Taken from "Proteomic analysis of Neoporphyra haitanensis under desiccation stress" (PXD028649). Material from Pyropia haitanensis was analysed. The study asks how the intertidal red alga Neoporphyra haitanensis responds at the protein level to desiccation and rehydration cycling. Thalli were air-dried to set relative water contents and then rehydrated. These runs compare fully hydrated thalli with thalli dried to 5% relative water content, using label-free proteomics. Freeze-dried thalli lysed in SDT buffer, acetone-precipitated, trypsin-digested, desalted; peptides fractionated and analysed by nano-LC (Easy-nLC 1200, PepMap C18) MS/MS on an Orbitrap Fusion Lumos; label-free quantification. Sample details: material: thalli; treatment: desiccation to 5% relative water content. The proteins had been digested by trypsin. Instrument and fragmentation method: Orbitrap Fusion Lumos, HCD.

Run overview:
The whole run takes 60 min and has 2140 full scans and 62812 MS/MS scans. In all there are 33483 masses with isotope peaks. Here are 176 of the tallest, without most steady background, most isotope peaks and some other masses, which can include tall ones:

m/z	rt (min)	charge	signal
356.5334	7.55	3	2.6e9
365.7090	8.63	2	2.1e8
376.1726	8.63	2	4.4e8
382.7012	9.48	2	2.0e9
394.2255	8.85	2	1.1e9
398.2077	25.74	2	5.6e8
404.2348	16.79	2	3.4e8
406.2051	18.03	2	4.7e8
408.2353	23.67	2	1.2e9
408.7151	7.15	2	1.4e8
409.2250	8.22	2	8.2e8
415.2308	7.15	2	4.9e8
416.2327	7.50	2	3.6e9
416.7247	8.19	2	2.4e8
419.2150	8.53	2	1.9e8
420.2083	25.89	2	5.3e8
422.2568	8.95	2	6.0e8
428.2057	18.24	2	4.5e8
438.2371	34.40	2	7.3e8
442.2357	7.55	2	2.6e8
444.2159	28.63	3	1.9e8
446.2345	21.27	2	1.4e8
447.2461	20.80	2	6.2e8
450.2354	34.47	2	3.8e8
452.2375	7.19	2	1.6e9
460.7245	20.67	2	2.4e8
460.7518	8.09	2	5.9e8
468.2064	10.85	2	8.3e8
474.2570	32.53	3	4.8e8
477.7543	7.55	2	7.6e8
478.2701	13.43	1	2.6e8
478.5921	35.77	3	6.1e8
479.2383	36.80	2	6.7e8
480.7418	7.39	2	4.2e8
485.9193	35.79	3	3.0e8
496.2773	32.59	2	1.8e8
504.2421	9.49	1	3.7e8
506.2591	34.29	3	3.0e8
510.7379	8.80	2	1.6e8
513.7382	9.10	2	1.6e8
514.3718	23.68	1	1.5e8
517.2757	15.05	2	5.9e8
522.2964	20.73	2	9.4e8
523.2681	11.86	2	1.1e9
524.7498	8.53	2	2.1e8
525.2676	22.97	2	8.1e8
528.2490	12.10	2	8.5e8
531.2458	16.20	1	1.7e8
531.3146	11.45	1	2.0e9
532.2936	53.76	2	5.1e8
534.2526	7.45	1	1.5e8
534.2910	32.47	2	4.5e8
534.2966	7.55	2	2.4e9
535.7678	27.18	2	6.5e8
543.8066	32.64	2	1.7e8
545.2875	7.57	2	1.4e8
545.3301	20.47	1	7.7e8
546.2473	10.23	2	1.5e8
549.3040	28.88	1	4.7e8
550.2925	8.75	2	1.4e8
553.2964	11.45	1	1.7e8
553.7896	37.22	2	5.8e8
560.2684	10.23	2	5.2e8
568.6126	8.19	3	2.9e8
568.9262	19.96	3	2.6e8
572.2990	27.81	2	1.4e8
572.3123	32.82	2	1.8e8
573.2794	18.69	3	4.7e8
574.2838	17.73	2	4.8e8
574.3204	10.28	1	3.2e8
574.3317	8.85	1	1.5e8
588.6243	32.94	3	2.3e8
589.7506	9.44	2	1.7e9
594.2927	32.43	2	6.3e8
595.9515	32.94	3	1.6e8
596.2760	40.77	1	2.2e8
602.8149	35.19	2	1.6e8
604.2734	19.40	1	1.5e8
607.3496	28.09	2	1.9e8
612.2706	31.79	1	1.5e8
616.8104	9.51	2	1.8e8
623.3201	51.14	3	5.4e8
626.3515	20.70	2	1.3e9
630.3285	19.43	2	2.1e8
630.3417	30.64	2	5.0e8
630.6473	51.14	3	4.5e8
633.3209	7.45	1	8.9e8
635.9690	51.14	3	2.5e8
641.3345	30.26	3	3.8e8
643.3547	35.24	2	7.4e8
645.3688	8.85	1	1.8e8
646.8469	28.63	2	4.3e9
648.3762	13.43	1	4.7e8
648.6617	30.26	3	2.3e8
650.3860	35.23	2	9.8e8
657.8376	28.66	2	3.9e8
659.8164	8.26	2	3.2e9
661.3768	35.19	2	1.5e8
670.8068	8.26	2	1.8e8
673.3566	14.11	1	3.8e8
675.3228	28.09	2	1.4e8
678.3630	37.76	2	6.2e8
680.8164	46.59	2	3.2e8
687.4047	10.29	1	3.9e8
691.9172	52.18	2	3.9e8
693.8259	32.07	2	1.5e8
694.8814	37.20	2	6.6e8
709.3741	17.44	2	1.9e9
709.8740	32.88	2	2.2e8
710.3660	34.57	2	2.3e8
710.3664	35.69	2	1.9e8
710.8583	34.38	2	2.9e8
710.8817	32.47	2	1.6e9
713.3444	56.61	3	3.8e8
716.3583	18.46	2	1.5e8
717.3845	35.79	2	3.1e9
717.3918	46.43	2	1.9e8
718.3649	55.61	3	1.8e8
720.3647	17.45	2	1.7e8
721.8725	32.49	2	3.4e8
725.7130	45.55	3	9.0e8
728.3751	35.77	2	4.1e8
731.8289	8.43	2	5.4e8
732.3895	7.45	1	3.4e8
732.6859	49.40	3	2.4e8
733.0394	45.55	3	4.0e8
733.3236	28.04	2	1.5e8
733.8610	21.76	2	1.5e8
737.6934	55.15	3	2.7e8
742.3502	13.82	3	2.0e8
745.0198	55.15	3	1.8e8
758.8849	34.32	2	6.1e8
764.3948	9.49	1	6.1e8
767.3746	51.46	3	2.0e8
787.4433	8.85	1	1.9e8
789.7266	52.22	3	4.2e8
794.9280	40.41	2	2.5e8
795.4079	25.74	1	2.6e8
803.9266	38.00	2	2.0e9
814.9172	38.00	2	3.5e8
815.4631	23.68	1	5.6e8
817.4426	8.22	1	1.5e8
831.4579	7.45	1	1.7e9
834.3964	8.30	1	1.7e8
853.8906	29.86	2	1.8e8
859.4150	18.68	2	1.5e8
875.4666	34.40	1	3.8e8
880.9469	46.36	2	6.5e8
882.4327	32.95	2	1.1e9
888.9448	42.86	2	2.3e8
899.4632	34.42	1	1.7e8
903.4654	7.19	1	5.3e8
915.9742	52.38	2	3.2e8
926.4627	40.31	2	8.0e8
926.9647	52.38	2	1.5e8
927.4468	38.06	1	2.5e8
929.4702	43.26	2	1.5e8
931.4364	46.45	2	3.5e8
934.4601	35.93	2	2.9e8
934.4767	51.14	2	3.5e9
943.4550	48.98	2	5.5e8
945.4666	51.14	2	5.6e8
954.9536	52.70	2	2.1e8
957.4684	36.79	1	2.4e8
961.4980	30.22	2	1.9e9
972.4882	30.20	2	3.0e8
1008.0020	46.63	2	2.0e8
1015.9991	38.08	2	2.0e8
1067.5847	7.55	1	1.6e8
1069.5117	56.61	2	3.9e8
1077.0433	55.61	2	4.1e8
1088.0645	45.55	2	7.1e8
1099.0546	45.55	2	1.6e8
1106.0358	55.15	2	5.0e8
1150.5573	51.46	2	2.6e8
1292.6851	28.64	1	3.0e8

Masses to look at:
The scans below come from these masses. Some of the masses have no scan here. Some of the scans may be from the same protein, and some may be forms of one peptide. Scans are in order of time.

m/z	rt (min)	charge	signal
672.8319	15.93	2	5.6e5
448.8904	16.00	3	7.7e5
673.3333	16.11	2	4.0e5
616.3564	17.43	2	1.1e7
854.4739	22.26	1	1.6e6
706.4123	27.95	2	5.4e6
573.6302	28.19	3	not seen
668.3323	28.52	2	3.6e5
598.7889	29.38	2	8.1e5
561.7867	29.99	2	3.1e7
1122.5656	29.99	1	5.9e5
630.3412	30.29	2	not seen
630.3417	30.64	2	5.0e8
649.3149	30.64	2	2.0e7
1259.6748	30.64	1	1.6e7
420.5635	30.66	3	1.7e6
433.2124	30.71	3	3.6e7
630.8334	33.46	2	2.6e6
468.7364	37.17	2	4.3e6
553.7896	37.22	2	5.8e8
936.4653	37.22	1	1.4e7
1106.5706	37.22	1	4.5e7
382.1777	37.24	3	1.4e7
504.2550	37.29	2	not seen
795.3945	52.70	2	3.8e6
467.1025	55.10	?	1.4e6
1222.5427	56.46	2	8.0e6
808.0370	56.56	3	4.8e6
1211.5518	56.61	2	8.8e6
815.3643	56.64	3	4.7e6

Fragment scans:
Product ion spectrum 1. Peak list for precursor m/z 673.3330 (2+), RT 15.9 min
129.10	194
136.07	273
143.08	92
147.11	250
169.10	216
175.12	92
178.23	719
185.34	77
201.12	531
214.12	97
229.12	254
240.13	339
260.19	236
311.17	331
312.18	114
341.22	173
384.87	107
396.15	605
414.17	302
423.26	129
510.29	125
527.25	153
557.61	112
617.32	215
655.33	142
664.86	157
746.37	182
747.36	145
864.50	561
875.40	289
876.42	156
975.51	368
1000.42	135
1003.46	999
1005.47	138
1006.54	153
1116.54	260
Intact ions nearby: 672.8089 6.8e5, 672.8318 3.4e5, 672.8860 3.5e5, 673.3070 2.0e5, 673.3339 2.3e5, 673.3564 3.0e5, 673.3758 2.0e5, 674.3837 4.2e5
Putative peptide: EVIGAEEYAHAR at M+1 (almost certain, 98%)
Source protein: Uncharacterized protein (I4F81_010497, A0ACC3CD36, Pyropia yezoensis)
Fragment annotation:
* 136.07 = immonium Y
* 175.12 = y1
* 201.12 = a2
* 229.12 = b2
* 341.22 = VIGA internal
* 617.32 = y5
* 746.37 = y6
* 875.40 = y7
* 1003.46 = y9
* 1116.54 = y10

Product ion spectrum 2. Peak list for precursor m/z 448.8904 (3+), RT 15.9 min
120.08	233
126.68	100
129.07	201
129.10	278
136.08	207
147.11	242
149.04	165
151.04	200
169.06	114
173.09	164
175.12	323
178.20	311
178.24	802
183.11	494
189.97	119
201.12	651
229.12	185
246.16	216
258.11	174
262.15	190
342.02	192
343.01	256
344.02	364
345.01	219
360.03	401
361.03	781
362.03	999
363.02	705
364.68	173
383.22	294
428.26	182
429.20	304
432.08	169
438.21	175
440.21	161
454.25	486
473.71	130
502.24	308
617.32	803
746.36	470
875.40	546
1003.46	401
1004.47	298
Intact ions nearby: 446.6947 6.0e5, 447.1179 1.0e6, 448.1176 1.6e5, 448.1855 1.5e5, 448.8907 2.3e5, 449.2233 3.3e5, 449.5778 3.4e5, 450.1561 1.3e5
Putative peptide: EVIGAEEYAHAR (almost certain, 99%)
Source protein: Uncharacterized protein (I4F81_010497, A0ACC3CD36, Pyropia yezoensis)
Fragment annotation:
* 136.08 = immonium Y
* 175.12 = y1
* 201.12 = a2
* 229.12 = b2
* 246.16 = y2
* 258.11 = GAE internal
* 364.68 = y6-H2O++
* 383.22 = y3
* 429.20 = y7-H2O++
* 438.21 = y7++
* 454.25 = y4
* 473.71 = y8++
* 502.24 = y9++
* 617.32 = y5
* 746.36 = y6
* 875.40 = y7
* 1003.46 = y9

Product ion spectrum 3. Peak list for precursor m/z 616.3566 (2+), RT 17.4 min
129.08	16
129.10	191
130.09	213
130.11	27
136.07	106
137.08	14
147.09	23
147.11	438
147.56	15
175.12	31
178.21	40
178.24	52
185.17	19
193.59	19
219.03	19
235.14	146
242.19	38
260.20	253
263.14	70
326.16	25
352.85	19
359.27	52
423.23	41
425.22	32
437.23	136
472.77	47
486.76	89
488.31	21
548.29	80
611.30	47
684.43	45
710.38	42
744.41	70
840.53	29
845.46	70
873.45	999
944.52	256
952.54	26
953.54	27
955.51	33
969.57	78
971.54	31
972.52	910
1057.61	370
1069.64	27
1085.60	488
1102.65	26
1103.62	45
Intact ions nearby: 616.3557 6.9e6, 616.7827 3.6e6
Putative peptide: YVERPVEVIK (almost certain, 99%)
Source protein: Uncharacterized protein (I4F81_002567, A0ACC3BPY5, Pyropia yezoensis)
Fragment annotation:
* 129.10 = y1-H2O
* 130.09 = y1-NH3
* 136.07 = immonium Y
* 147.11 = y1
* 235.14 = a2
* 242.19 = y2-H2O
* 260.20 = y2
* 263.14 = b2
* 359.27 = y3
* 437.23 = b7++
* 486.76 = b8++
* 488.31 = y4
* 548.29 = b4
* 684.43 = y6
* 744.41 = b6
* 840.53 = y7
* 873.45 = b7
* 944.52 = a8
* 952.54 = y8-NH3
* 953.54 = y8-NH3 iso1
* 969.57 = y8
* 972.52 = b8
* 1057.61 = a9
* 1085.60 = b9

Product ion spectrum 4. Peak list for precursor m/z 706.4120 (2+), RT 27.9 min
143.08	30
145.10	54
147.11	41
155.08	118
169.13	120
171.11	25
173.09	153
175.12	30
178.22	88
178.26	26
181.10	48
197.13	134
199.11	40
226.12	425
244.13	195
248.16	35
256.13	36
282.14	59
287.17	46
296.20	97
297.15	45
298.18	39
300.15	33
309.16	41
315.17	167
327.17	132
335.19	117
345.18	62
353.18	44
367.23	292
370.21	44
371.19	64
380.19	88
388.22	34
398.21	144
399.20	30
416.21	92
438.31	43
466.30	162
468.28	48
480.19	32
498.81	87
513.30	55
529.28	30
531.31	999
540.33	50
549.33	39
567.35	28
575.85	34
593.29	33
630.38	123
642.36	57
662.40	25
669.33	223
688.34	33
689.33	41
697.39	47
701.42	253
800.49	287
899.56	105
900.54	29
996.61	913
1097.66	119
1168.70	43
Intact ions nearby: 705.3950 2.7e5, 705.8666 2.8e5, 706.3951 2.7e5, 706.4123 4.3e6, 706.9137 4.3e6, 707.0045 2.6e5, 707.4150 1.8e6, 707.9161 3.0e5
Putative peptide: ATAATPVVAVPVSTK (almost certain, 99%)
Source protein: Uncharacterized protein (I4F81_002567, A0ACC3BPY5, Pyropia yezoensis)
Fragment annotation:
* 143.08 = AA internal
* 145.10 = a2
* 147.11 = y1
* 155.08 = b2-H2O
* 169.13 = PV-CO internal
* 171.11 = VA internal
* 173.09 = b2
* 181.10 = TP-H2O internal
* 197.13 = PV internal
* 199.11 = TP internal
* 226.12 = b3-H2O
* 244.13 = b3
* 248.16 = y2
* 287.17 = a4
* 296.20 = PVV internal
* 297.15 = b4-H2O
* 298.18 = TPV internal
* 315.17 = b4
* 335.19 = y3
* 345.18 = TAAT internal
* 367.23 = PVVA internal
* 388.22 = a5
* 398.21 = b5-H2O
* 416.21 = b5
* 466.30 = PVVAV internal
* 498.81 = y10++
* 513.30 = y5-H2O
* 531.31 = y5
* 540.33 = y11-H2O++
* 549.33 = y11++
* 575.85 = y12-H2O++
* 630.38 = y6
* 701.42 = y7
* 800.49 = y8
* 899.56 = y9
* 996.61 = y10
* 1097.66 = y11
* 1168.70 = y12

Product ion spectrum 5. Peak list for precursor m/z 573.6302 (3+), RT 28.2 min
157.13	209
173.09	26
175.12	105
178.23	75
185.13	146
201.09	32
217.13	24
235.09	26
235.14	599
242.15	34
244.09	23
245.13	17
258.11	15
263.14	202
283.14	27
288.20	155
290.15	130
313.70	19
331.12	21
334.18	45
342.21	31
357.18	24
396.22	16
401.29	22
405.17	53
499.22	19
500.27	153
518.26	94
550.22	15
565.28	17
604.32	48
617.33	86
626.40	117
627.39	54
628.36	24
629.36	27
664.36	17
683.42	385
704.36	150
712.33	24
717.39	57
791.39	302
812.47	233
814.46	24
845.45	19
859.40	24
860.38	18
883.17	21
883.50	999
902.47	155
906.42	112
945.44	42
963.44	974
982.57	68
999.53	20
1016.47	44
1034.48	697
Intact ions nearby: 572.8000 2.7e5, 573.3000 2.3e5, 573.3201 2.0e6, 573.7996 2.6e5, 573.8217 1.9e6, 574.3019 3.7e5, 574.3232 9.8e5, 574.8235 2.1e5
Putative peptide: NEGRN(+0.98)YVAEGPQILR at M+2 (about even, 50%); N(+0.98)EGRNYVAEGPQILR at M+2 (less likely, 35%)
Source protein: Ribulose bisphosphate carboxylase large chain (rbcL, Q760R5, Pyropia haitanensis)
Fragment annotation (first sequence):
* 175.12 = y1
* 244.09 = b2
* 258.11 = AEG internal
* 283.14 = GPQ internal
* 288.20 = y2
* 313.70 = y5++
* 334.18 = YVA internal
* 342.21 = y6++
* 357.18 = VAEG internal
* 401.29 = y3
* 626.40 = y5
* 683.42 = y6
* 812.47 = y7
* 883.50 = y8
* 982.57 = y9

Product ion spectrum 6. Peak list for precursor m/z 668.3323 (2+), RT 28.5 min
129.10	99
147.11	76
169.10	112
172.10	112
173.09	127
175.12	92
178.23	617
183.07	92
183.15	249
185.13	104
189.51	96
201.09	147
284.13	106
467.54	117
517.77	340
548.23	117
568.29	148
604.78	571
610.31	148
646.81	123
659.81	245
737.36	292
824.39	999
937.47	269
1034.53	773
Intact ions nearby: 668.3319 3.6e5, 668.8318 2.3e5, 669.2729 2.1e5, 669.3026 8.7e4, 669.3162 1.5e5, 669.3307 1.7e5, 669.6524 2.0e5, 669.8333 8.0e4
Putative peptide: EATPLSGSFAEAR (almost certain, 99%)
Source protein: Uncharacterized protein (I4F81_012515, A0ACC3CIR3, Pyropia yezoensis)
Fragment annotation:
* 173.09 = a2
* 175.12 = y1
* 183.07 = b2-H2O
* 201.09 = b2
* 284.13 = b3-H2O
* 517.77 = y10++
* 568.29 = y11++
* 659.81 = prec-NH3++
* 737.36 = y7
* 824.39 = y8
* 937.47 = y9
* 1034.53 = y10

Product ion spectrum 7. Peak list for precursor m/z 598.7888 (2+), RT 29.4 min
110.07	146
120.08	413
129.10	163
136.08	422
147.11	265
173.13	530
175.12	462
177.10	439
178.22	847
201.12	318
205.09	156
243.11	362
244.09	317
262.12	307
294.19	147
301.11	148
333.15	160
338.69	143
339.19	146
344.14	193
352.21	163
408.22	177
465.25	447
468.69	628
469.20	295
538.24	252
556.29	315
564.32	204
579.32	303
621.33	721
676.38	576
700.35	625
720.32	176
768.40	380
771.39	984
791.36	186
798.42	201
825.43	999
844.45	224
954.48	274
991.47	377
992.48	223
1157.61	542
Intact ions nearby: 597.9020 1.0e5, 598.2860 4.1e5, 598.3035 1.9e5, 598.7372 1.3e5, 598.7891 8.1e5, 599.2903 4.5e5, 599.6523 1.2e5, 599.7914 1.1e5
Putative peptide: AGNEGFGVGNFK (almost certain, 99%)
Source protein: Uncharacterized protein (I4F81_007639, A0ACC3C576, Pyropia yezoensis)
Fragment annotation:
* 120.08 = immonium F
* 129.10 = y1-H2O
* 147.11 = y1
* 243.11 = b3
* 262.12 = GFG internal
* 294.19 = y2
* 301.11 = GNE internal
* 408.22 = y3
* 465.25 = y4
* 564.32 = y5
* 621.33 = y6
* 768.40 = y7
* 825.43 = y8
* 954.48 = y9

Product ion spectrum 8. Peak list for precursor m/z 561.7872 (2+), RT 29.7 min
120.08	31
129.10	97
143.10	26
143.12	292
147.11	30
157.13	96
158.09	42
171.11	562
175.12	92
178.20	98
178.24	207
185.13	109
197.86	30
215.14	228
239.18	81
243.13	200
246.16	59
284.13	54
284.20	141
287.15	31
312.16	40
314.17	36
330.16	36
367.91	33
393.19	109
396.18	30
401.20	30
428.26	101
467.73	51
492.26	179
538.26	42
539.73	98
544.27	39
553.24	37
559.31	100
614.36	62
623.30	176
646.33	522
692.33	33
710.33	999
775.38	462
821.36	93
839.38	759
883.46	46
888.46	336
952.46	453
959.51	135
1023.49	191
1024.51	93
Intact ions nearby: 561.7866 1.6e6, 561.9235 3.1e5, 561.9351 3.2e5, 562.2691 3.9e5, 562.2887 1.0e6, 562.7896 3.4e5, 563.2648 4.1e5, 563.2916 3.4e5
Putative peptide: VALESMVM(+15.99)AR (almost certain, 99%)
Source protein: Ribulose bisphosphate carboxylase large chain (rbcL, Q760R5, Pyropia haitanensis)
Fragment annotation:
* 143.12 = a2
* 157.13 = AL-CO internal
* 158.09 = y1-NH3
* 171.11 = b2
* 175.12 = y1
* 185.13 = AL internal
* 215.14 = LE-CO internal
* 243.13 = LE internal
* 246.16 = y2
* 284.20 = b3
* 314.17 = ALE internal
* 330.16 = LES internal
* 393.19 = y3
* 401.20 = ALES internal
* 467.73 = y8-H2O++
* 492.26 = y4
* 623.30 = y5
* 646.33 = y6-CH4SO
* 710.33 = y6
* 775.38 = y7-CH4SO
* 821.36 = y7-H2O
* 839.38 = y7
* 888.46 = y8-CH4SO
* 952.46 = y8
* 1023.49 = y9

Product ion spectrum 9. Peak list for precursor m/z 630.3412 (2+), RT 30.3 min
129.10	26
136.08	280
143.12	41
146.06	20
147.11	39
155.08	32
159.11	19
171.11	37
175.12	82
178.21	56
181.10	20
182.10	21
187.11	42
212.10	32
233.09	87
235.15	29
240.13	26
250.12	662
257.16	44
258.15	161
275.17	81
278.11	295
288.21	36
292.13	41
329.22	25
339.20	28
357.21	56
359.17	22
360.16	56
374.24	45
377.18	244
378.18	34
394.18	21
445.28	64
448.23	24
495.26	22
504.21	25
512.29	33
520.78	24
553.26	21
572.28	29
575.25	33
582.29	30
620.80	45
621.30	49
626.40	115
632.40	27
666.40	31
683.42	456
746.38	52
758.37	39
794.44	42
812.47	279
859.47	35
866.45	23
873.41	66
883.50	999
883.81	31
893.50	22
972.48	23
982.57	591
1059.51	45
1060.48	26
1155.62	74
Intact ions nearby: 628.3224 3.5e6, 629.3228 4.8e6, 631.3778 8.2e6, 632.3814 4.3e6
Putative peptide: NYVAEGPQILR (almost certain, 99%)
Source protein: Ribulose bisphosphate carboxylase large chain (rbcL, Q760R5, Pyropia haitanensis)
Fragment annotation:
* 136.08 = immonium Y
* 143.12 = VA-CO internal
* 155.08 = GP internal
* 171.11 = VA internal
* 175.12 = y1
* 250.12 = a2
* 278.11 = b2
* 288.21 = y2
* 360.16 = b3-NH3
* 377.18 = b3
* 448.23 = b4
* 626.40 = y5
* 666.40 = y6-NH3
* 683.42 = y6
* 812.47 = y7
* 883.50 = y8
* 972.48 = b9
* 982.57 = y9

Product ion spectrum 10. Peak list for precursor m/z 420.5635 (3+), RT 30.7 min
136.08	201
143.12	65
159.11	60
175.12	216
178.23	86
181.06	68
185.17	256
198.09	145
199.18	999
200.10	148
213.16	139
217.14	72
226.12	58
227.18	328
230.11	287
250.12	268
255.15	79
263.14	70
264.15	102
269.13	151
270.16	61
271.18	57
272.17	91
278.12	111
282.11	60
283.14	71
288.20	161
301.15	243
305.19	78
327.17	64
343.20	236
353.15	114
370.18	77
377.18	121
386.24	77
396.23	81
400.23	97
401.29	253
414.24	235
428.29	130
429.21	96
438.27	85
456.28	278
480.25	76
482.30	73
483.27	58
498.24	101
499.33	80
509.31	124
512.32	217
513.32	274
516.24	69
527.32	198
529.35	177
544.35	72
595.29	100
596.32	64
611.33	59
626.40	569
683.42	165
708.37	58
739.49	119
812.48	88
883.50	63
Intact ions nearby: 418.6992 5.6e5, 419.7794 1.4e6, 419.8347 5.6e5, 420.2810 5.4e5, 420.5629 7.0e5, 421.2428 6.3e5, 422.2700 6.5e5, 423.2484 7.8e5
Same neutral mass as scan 9, in a different charge state and at about the same time. Recurring here: that scan's b2, b3, y1, y2, y5, y6, y7 and y8.
Putative peptide: NYVAEGPQILR (almost certain, 99%)
Source protein: Ribulose bisphosphate carboxylase large chain (rbcL, Q760R5, Pyropia haitanensis)
Fragment annotation:
* 136.08 = immonium Y
* 175.12 = y1
* 250.12 = a2
* 271.18 = y2-NH3
* 278.12 = b2
* 283.14 = GPQ internal
* 288.20 = y2
* 305.19 = y5-NH3++
* 377.18 = b3
* 396.23 = GPQI internal
* 401.29 = y3
* 512.32 = y4-NH3
* 529.35 = y4
* 626.40 = y5
* 683.42 = y6
* 812.48 = y7
* 883.50 = y8

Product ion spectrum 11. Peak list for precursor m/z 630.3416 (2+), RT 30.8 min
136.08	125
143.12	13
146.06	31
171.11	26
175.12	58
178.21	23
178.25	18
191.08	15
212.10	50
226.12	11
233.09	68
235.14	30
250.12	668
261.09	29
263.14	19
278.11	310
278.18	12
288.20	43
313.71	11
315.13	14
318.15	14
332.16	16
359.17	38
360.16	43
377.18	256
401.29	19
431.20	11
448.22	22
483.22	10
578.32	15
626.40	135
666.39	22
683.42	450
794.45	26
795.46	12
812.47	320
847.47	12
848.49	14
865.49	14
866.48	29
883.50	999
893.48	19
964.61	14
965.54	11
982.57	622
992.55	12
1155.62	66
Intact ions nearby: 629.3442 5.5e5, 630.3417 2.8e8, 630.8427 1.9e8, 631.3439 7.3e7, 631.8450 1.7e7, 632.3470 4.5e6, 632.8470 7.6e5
Same neutral mass as scan 10, in a different charge state and at about the same time. The peaks in common include that scan's b3, y1, y2, y3, y5, y6, y7 and y8.
Putative peptide: NYVAEGPQILR (almost certain, 99%)
Source protein: Ribulose bisphosphate carboxylase large chain (rbcL, Q760R5, Pyropia haitanensis)
Fragment annotation:
* 136.08 = immonium Y
* 143.12 = VA-CO internal
* 171.11 = VA internal
* 175.12 = y1
* 226.12 = PQ internal
* 235.14 = YV-CO internal
* 250.12 = a2
* 261.09 = b2-NH3
* 263.14 = YV internal
* 278.11 = b2
* 288.20 = y2
* 313.71 = y5++
* 359.17 = b3-H2O
* 360.16 = b3-NH3
* 377.18 = b3
* 401.29 = y3
* 448.22 = b4
* 626.40 = y5
* 683.42 = y6
* 794.45 = y7-H2O
* 812.47 = y7
* 865.49 = y8-H2O
* 866.48 = y8-NH3
* 883.50 = y8
* 965.54 = y9-NH3
* 982.57 = y9

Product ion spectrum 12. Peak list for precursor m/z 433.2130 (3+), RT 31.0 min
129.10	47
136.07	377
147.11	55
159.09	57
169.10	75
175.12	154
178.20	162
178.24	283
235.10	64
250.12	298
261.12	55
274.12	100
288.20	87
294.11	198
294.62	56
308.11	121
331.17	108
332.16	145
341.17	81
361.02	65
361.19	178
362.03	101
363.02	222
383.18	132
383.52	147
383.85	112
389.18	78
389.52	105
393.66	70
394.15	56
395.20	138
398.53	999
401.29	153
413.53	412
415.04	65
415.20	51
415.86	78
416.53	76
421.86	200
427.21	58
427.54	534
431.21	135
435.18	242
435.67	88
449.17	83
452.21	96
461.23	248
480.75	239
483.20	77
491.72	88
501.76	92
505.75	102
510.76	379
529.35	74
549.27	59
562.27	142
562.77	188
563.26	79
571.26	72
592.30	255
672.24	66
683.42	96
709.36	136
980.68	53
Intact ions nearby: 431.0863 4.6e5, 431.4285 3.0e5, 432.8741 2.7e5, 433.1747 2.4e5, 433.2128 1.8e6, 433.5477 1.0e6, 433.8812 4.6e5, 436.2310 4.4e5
Against scan 10, this peptide measures about 37.95 Da heavier. The peaks in common include that scan's y1, y2, y3, y4 and y6.
Putative peptide: NYVAEGPQILR plus a calcium ion in place of two protons (+37.947 Da), site not determined (highly likely, 90%)
Source protein: Ribulose bisphosphate carboxylase large chain (rbcL, Q760R5, Pyropia haitanensis)
Fragment annotation:
* 136.07 = immonium Y
* 175.12 = y1
* 250.12 = a2
* 288.20 = y2
* 401.29 = y3
* 427.21 = prec-H2O+++
* 427.54 = prec-NH3+++
* 461.23 = y8++
* 501.76 = y9-H2O++
* 510.76 = y9++
* 529.35 = y4
* 592.30 = y10++
* 683.42 = y6

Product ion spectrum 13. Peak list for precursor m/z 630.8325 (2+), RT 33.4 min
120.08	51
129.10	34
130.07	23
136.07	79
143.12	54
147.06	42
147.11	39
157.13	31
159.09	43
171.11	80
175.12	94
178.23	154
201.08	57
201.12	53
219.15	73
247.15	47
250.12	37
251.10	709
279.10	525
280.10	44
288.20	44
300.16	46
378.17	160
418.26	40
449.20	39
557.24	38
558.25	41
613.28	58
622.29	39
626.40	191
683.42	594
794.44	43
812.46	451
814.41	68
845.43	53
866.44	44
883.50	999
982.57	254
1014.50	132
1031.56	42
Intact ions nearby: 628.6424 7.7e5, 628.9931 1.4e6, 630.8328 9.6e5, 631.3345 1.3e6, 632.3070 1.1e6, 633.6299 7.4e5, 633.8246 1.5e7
Against scan 10, this peptide measures about 0.98 Da heavier. The peaks in common include that scan's y1, y2, y5, y6, y7 and y8. Shifted by that mass: scan 10's b2 to 279.10, b3 to 378.17.
Putative peptide: N(+0.98)YVAEGPQILR (almost certain, 98%)
Source protein: Ribulose bisphosphate carboxylase large chain (rbcL, Q760R5, Pyropia haitanensis)
Fragment annotation:
* 136.07 = immonium Y
* 175.12 = y1
* 251.10 = a2
* 279.10 = b2
* 288.20 = y2
* 300.16 = VAE internal
* 378.17 = b3
* 449.20 = b4
* 626.40 = y5
* 683.42 = y6
* 812.46 = y7
* 883.50 = y8
* 982.57 = y9

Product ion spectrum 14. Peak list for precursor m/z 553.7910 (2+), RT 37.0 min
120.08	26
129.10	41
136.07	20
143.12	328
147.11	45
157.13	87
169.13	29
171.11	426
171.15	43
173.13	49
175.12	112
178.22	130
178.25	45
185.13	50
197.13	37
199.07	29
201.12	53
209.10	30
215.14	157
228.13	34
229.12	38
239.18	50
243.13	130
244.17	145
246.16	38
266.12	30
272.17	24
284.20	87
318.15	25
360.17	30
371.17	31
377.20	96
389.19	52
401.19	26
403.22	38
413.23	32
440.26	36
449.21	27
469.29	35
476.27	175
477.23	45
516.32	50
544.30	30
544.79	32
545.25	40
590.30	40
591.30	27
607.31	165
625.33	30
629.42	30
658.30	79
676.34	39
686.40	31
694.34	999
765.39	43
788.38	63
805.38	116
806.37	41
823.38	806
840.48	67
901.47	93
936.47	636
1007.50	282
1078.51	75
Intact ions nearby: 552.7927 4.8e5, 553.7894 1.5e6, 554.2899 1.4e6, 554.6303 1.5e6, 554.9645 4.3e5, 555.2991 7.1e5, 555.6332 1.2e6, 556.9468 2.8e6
Against scan 8, the neutral mass is about 15.99 Da lighter. Recurring here: that scan's b2, b3, y1 and y2. Moved by the same mass: scan 8's y3 to 377.20, y4 to 476.27, y5 to 607.31, y6 to 694.34, y7 to 823.38.
Putative peptide: VALESMVMAR (almost certain, 99%)
Source protein: Ribulose bisphosphate carboxylase large chain (rbcL, Q760R5, Pyropia haitanensis)
Fragment annotation:
* 143.12 = a2
* 157.13 = AL-CO internal
* 171.11 = b2
* 175.12 = y1
* 185.13 = AL internal
* 215.14 = LE-CO internal
* 243.13 = LE internal
* 246.16 = y2
* 284.20 = b3
* 318.15 = SMV internal
* 360.17 = y3-NH3
* 377.20 = y3
* 413.23 = b4
* 476.27 = y4
* 544.79 = prec-H2O++
* 607.31 = y5
* 694.34 = y6
* 805.38 = y7-H2O
* 806.37 = y7-NH3
* 823.38 = y7
* 936.47 = y8
* 1007.50 = y9

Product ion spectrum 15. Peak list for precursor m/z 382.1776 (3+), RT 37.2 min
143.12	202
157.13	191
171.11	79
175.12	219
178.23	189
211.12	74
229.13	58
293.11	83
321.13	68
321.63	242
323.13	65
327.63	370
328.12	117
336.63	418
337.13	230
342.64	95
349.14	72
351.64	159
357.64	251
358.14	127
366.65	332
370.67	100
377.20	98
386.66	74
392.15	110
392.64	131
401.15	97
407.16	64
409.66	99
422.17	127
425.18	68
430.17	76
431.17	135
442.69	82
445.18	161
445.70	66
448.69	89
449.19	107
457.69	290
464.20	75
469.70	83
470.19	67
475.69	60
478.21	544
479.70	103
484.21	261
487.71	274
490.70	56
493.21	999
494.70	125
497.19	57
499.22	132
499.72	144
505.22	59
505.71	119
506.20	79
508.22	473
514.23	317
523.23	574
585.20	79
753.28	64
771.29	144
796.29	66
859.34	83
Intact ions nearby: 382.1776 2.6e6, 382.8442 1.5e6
Putative peptide: no confident match

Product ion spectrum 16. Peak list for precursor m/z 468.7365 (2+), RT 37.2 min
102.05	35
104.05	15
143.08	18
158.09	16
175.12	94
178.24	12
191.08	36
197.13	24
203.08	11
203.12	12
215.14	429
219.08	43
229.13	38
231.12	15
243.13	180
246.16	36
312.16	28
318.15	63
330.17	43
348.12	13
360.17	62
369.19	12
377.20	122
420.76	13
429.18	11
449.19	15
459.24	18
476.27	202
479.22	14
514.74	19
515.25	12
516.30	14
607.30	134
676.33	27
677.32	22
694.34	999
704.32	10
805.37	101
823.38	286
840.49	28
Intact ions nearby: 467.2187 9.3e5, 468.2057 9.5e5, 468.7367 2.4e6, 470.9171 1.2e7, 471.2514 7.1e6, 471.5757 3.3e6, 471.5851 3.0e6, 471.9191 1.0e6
Compared with scan 14, this peptide measures about 170.11 Da lighter. Shared peaks include scan 14's y1, y2, y3, y4, y5, y6 and y7.
Putative peptide: LESMVMAR (almost certain, 99%)
Source protein: Ribulose bisphosphate carboxylase large chain (rbcL, Q760R5, Pyropia haitanensis)
Fragment annotation:
* 102.05 = immonium E
* 104.05 = immonium M
* 158.09 = y1-NH3
* 175.12 = y1
* 191.08 = SM-CO internal
* 203.08 = MA internal
* 203.12 = MV-CO internal
* 215.14 = a2
* 219.08 = SM internal
* 229.13 = y2-NH3
* 231.12 = MV internal
* 243.13 = b2
* 246.16 = y2
* 312.16 = b3-H2O
* 318.15 = SMV internal
* 330.17 = b3
* 348.12 = ESM internal
* 360.17 = y3-NH3
* 377.20 = y3
* 449.19 = SMVM internal
* 459.24 = y4-NH3
* 476.27 = y4
* 607.30 = y5
* 676.33 = y6-H2O
* 677.32 = y6-NH3
* 694.34 = y6
* 805.37 = y7-H2O
* 823.38 = y7

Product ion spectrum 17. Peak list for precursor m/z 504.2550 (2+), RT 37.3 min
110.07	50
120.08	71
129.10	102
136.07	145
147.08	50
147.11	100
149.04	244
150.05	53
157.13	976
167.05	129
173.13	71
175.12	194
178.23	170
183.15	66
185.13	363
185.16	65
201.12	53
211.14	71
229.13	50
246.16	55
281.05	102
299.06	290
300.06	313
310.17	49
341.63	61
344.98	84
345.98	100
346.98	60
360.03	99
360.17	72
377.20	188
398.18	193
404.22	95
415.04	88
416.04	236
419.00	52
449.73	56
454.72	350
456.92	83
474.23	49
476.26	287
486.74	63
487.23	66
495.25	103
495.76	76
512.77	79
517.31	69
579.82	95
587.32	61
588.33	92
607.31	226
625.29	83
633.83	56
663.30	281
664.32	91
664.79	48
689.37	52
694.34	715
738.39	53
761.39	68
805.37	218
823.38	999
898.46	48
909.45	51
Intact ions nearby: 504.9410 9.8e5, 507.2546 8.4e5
Compared with scan 16, this peptide measures about 71.04 Da heavier. Recurring here: that scan's y1, y2, y3, y4, y5, y6 and y7.
Putative peptide: ALESMVMAR (almost certain, 99%)
Source protein: Ribulose bisphosphate carboxylase large chain (rbcL, Q760R5, Pyropia haitanensis)
Fragment annotation:
* 157.13 = a2
* 175.12 = y1
* 185.13 = b2
* 229.13 = y2-NH3
* 246.16 = y2
* 360.17 = y3-NH3
* 377.20 = y3
* 476.26 = y4
* 495.25 = prec-H2O++
* 607.31 = y5
* 694.34 = y6
* 805.37 = y7-H2O
* 823.38 = y7

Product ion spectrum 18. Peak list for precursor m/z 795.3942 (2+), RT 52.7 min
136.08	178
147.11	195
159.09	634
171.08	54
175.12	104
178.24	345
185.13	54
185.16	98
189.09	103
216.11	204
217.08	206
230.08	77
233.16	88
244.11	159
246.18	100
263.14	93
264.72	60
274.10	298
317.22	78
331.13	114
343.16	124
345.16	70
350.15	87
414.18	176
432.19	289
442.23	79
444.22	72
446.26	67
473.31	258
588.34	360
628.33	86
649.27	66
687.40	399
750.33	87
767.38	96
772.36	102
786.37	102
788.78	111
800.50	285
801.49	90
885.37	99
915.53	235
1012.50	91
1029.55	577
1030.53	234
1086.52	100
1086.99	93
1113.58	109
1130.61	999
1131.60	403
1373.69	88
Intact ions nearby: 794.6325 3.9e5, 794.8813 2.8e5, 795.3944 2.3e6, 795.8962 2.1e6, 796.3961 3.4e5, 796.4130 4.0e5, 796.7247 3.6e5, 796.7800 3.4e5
Putative peptide: TDGWTNDIVDNLVK (almost certain, 99%)
Source protein: Uncharacterized protein (I4F81_010497, A0ACC3CD36, Pyropia yezoensis)
Fragment annotation:
* 147.11 = y1
* 159.09 = immonium W
* 189.09 = a2
* 217.08 = b2
* 230.08 = ND internal
* 244.11 = GW internal
* 246.18 = y2
* 274.10 = b3
* 343.16 = NDI internal
* 345.16 = GWT internal
* 442.23 = NDIV internal
* 473.31 = y4
* 588.34 = y5
* 687.40 = y6
* 800.50 = y7
* 885.37 = b8-H2O
* 915.53 = y8
* 1029.55 = y9
* 1113.58 = y10-NH3
* 1130.61 = y10
* 1373.69 = y12

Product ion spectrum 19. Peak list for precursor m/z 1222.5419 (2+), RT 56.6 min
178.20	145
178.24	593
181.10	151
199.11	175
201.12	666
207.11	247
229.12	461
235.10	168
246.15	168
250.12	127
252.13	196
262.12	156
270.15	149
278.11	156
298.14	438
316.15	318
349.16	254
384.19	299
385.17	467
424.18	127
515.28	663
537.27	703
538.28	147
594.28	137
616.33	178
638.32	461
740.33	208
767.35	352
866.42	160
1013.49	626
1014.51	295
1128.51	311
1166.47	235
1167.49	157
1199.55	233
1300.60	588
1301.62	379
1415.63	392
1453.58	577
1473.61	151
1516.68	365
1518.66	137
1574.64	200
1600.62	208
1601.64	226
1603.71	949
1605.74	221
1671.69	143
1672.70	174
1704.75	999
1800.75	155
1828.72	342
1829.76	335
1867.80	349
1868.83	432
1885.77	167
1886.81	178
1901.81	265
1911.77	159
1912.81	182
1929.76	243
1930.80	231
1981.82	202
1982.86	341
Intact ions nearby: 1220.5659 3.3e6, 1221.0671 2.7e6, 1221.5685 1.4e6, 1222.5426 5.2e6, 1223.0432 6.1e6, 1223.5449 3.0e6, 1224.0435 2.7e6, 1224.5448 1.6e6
Putative peptide: DISFNYTSTDTADFVETPTANI plus a sodium ion in place of a proton (+21.982 Da), site not determined (highly likely, 90%)
Source protein: Ribulose bisphosphate carboxylase large chain (rbcL, Q760R5, Pyropia haitanensis)
Fragment annotation:
* 181.10 = TP-H2O internal
* 199.11 = TP internal
* 201.12 = a2
* 229.12 = b2
* 246.15 = y2
* 250.12 = NY-CO internal
* 252.13 = PTA-H2O internal
* 262.12 = FN internal
* 270.15 = PTA internal
* 278.11 = NY internal
* 298.14 = b3-H2O
* 316.15 = b3
* 384.19 = PTAN internal
* 515.28 = y5
* 616.33 = y6
* 740.33 = b6
* 767.35 = y7
* 866.42 = y8
* 1013.49 = y9
* 1128.51 = y10
* 1199.55 = y11
* 1300.60 = y12
* 1415.63 = y13
* 1516.68 = y14
* 1603.71 = y15
* 1704.75 = y16
* 1800.75 = a16
* 1828.72 = b16
* 1867.80 = y17
* 1901.81 = a17
* 1911.77 = b17-H2O
* 1929.76 = b17

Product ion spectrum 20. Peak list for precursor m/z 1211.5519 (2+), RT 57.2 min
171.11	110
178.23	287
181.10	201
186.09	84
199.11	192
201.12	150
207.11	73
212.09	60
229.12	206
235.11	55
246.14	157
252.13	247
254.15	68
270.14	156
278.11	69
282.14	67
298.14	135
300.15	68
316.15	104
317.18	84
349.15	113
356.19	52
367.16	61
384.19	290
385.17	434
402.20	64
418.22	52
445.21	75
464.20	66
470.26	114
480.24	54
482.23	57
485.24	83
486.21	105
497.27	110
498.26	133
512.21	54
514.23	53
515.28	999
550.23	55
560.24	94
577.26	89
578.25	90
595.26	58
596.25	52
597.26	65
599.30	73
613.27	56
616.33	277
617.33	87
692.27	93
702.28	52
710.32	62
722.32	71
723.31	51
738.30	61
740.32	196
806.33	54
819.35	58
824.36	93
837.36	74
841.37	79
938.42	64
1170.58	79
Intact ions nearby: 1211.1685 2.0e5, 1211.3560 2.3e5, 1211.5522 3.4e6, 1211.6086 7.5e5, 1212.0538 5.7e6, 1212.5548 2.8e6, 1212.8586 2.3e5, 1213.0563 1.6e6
Compared with scan 19, the neutral mass is about 21.98 Da lighter. Recurring here: scan 19's b2, b3, b6, y2, y5 and y6.
Putative peptide: DISFNYTSTDTADFVETPTANI (highly likely, 90%)
Source protein: Ribulose bisphosphate carboxylase large chain (rbcL, Q760R5, Pyropia haitanensis)
Fragment annotation:
* 171.11 = TP-CO internal
* 181.10 = TP-H2O internal
* 186.09 = AN internal
* 199.11 = TP internal
* 201.12 = a2
* 207.11 = SF-CO internal
* 229.12 = b2
* 235.11 = SF internal
* 246.14 = y2
* 252.13 = PTA-H2O internal
* 270.14 = PTA internal
* 278.11 = NY internal
* 298.14 = b3-H2O
* 300.15 = y3-NH3
* 316.15 = b3
* 317.18 = y3
* 349.15 = SFN internal
* 384.19 = PTAN internal
* 445.21 = b4-H2O
* 497.27 = y5-H2O
* 498.26 = y5-NH3
* 512.21 = SFNY internal
* 515.28 = y5
* 560.24 = b5-NH3
* 577.26 = b5
* 599.30 = y6-NH3
* 616.33 = y6
* 722.32 = b6-H2O
* 740.32 = b6
* 824.36 = b7-NH3
* 841.37 = b7

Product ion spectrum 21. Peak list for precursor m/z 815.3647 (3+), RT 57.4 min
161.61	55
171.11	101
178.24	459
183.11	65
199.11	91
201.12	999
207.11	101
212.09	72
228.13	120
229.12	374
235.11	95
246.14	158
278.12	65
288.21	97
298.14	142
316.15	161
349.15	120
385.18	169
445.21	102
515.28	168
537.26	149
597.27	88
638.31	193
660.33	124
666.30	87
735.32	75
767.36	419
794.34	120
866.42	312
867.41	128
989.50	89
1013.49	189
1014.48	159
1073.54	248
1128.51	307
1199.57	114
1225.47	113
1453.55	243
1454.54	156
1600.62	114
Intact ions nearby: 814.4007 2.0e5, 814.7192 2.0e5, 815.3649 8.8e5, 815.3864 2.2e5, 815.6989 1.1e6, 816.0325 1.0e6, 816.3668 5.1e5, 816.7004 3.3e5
Putative peptide: DISFNYTSTDTADFVETPTANI plus a sodium ion in place of a proton (+21.982 Da), site not determined (about even, 40%)
Source protein: Ribulose bisphosphate carboxylase large chain (rbcL, Q760R5, Pyropia haitanensis), if the peptide is right
Fragment annotation:
* 171.11 = TP-CO internal
* 199.11 = TP internal
* 201.12 = a2
* 207.11 = SF-CO internal
* 228.13 = y2-H2O
* 229.12 = b2
* 235.11 = SF internal
* 246.14 = y2
* 298.14 = b3-H2O
* 316.15 = b3
* 349.15 = SFN internal
* 445.21 = b4-H2O
* 515.28 = y5
* 767.36 = y7
* 866.42 = y8
* 1013.49 = y9
* 1128.51 = y10
* 1199.57 = y11

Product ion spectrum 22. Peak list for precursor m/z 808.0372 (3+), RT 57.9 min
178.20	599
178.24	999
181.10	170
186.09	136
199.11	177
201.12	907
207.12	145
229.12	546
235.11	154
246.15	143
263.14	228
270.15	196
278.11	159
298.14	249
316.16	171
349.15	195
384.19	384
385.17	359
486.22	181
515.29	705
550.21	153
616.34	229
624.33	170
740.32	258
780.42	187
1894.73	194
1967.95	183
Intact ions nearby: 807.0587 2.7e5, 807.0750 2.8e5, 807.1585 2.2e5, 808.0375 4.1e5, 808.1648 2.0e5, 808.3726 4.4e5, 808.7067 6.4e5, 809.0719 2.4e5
Same neutral mass as scan 20, in a different charge state. Shared peaks include scan 20's b2, b3, b6, y2, y5 and y6.
Putative peptide: DISFNYTSTDTADFVETPTANI (highly likely, 90%)
Source protein: Ribulose bisphosphate carboxylase large chain (rbcL, Q760R5, Pyropia haitanensis)
Fragment annotation:
* 201.12 = a2
* 229.12 = b2
* 246.15 = y2
* 298.14 = b3-H2O
* 316.16 = b3
* 349.15 = SFN internal
* 384.19 = PTAN internal
* 515.29 = y5
* 616.34 = y6
* 740.32 = b6

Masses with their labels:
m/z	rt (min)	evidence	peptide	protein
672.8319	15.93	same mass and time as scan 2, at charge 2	EVIGAEEYAHAR	Uncharacterized protein (A0ACC3CD36)
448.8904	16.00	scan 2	EVIGAEEYAHAR	Uncharacterized protein (A0ACC3CD36)
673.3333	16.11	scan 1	EVIGAEEYAHAR at M+1	Uncharacterized protein (A0ACC3CD36)
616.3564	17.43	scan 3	YVERPVEVIK	Uncharacterized protein (A0ACC3BPY5)
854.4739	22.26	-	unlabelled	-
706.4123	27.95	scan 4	ATAATPVVAVPVSTK	Uncharacterized protein (A0ACC3BPY5)
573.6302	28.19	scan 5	NEGRN(+0.98)YVAEGPQILR at M+2 (uncertain)	rbcL
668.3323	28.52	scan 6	EATPLSGSFAEAR	Uncharacterized protein (A0ACC3CIR3)
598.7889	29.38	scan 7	AGNEGFGVGNFK	Uncharacterized protein (A0ACC3C576)
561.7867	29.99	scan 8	VALESMVM(+15.99)AR	rbcL
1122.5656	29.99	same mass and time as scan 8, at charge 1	VALESMVM(+15.99)AR	rbcL
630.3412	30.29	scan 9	NYVAEGPQILR	rbcL
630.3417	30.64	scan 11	NYVAEGPQILR	rbcL
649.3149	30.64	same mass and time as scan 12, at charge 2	NYVAEGPQILR plus a calcium ion in place of two protons (+37.947 Da), site not determined	rbcL
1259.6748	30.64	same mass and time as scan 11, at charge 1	NYVAEGPQILR	rbcL
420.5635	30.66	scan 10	NYVAEGPQILR	rbcL
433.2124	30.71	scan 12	NYVAEGPQILR, carrying a calcium ion in place of two protons (+37.947 Da) at an undetermined site	rbcL
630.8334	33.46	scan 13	N(+0.98)YVAEGPQILR	rbcL
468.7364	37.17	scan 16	LESMVMAR	rbcL
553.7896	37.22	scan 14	VALESMVMAR	rbcL
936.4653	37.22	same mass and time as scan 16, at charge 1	LESMVMAR	rbcL
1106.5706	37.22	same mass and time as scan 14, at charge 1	VALESMVMAR	rbcL
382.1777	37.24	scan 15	unlabelled	-
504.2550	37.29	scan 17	ALESMVMAR	rbcL
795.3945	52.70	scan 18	TDGWTNDIVDNLVK	Uncharacterized protein (A0ACC3CD36)
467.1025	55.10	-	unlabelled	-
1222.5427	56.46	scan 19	DISFNYTSTDTADFVETPTANI with a sodium ion in place of a proton (+21.982 Da); the site is not settled	rbcL
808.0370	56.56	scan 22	DISFNYTSTDTADFVETPTANI	rbcL
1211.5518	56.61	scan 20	DISFNYTSTDTADFVETPTANI	rbcL
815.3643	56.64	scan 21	DISFNYTSTDTADFVETPTANI with a sodium ion in place of a proton (+21.982 Da) (unlocalised) (only a guess)	rbcL, if the peptide is right

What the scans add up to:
- Scans 1, 2 and 18: 2 peptides of Uncharacterized protein (I4F81_010497, A0ACC3CD36, Pyropia yezoensis). These scans cover residues 131-156 of its 217 residues.
- Scans 3 and 4: 2 peptides of Uncharacterized protein (I4F81_002567, A0ACC3BPY5, Pyropia yezoensis). These scans cover residues 106-120 and 173-182 of its 355 residues.
- Scans 5, 8, 9, 10, 11, 12, 13, 14, 16, 17, 19, 20 and 22: 6 peptides of Ribulose bisphosphate carboxylase large chain (rbcL, Q760R5, Pyropia haitanensis). These scans cover residues 425-449 and 467-488 of its 488 residues. Scan 21 may belong here too.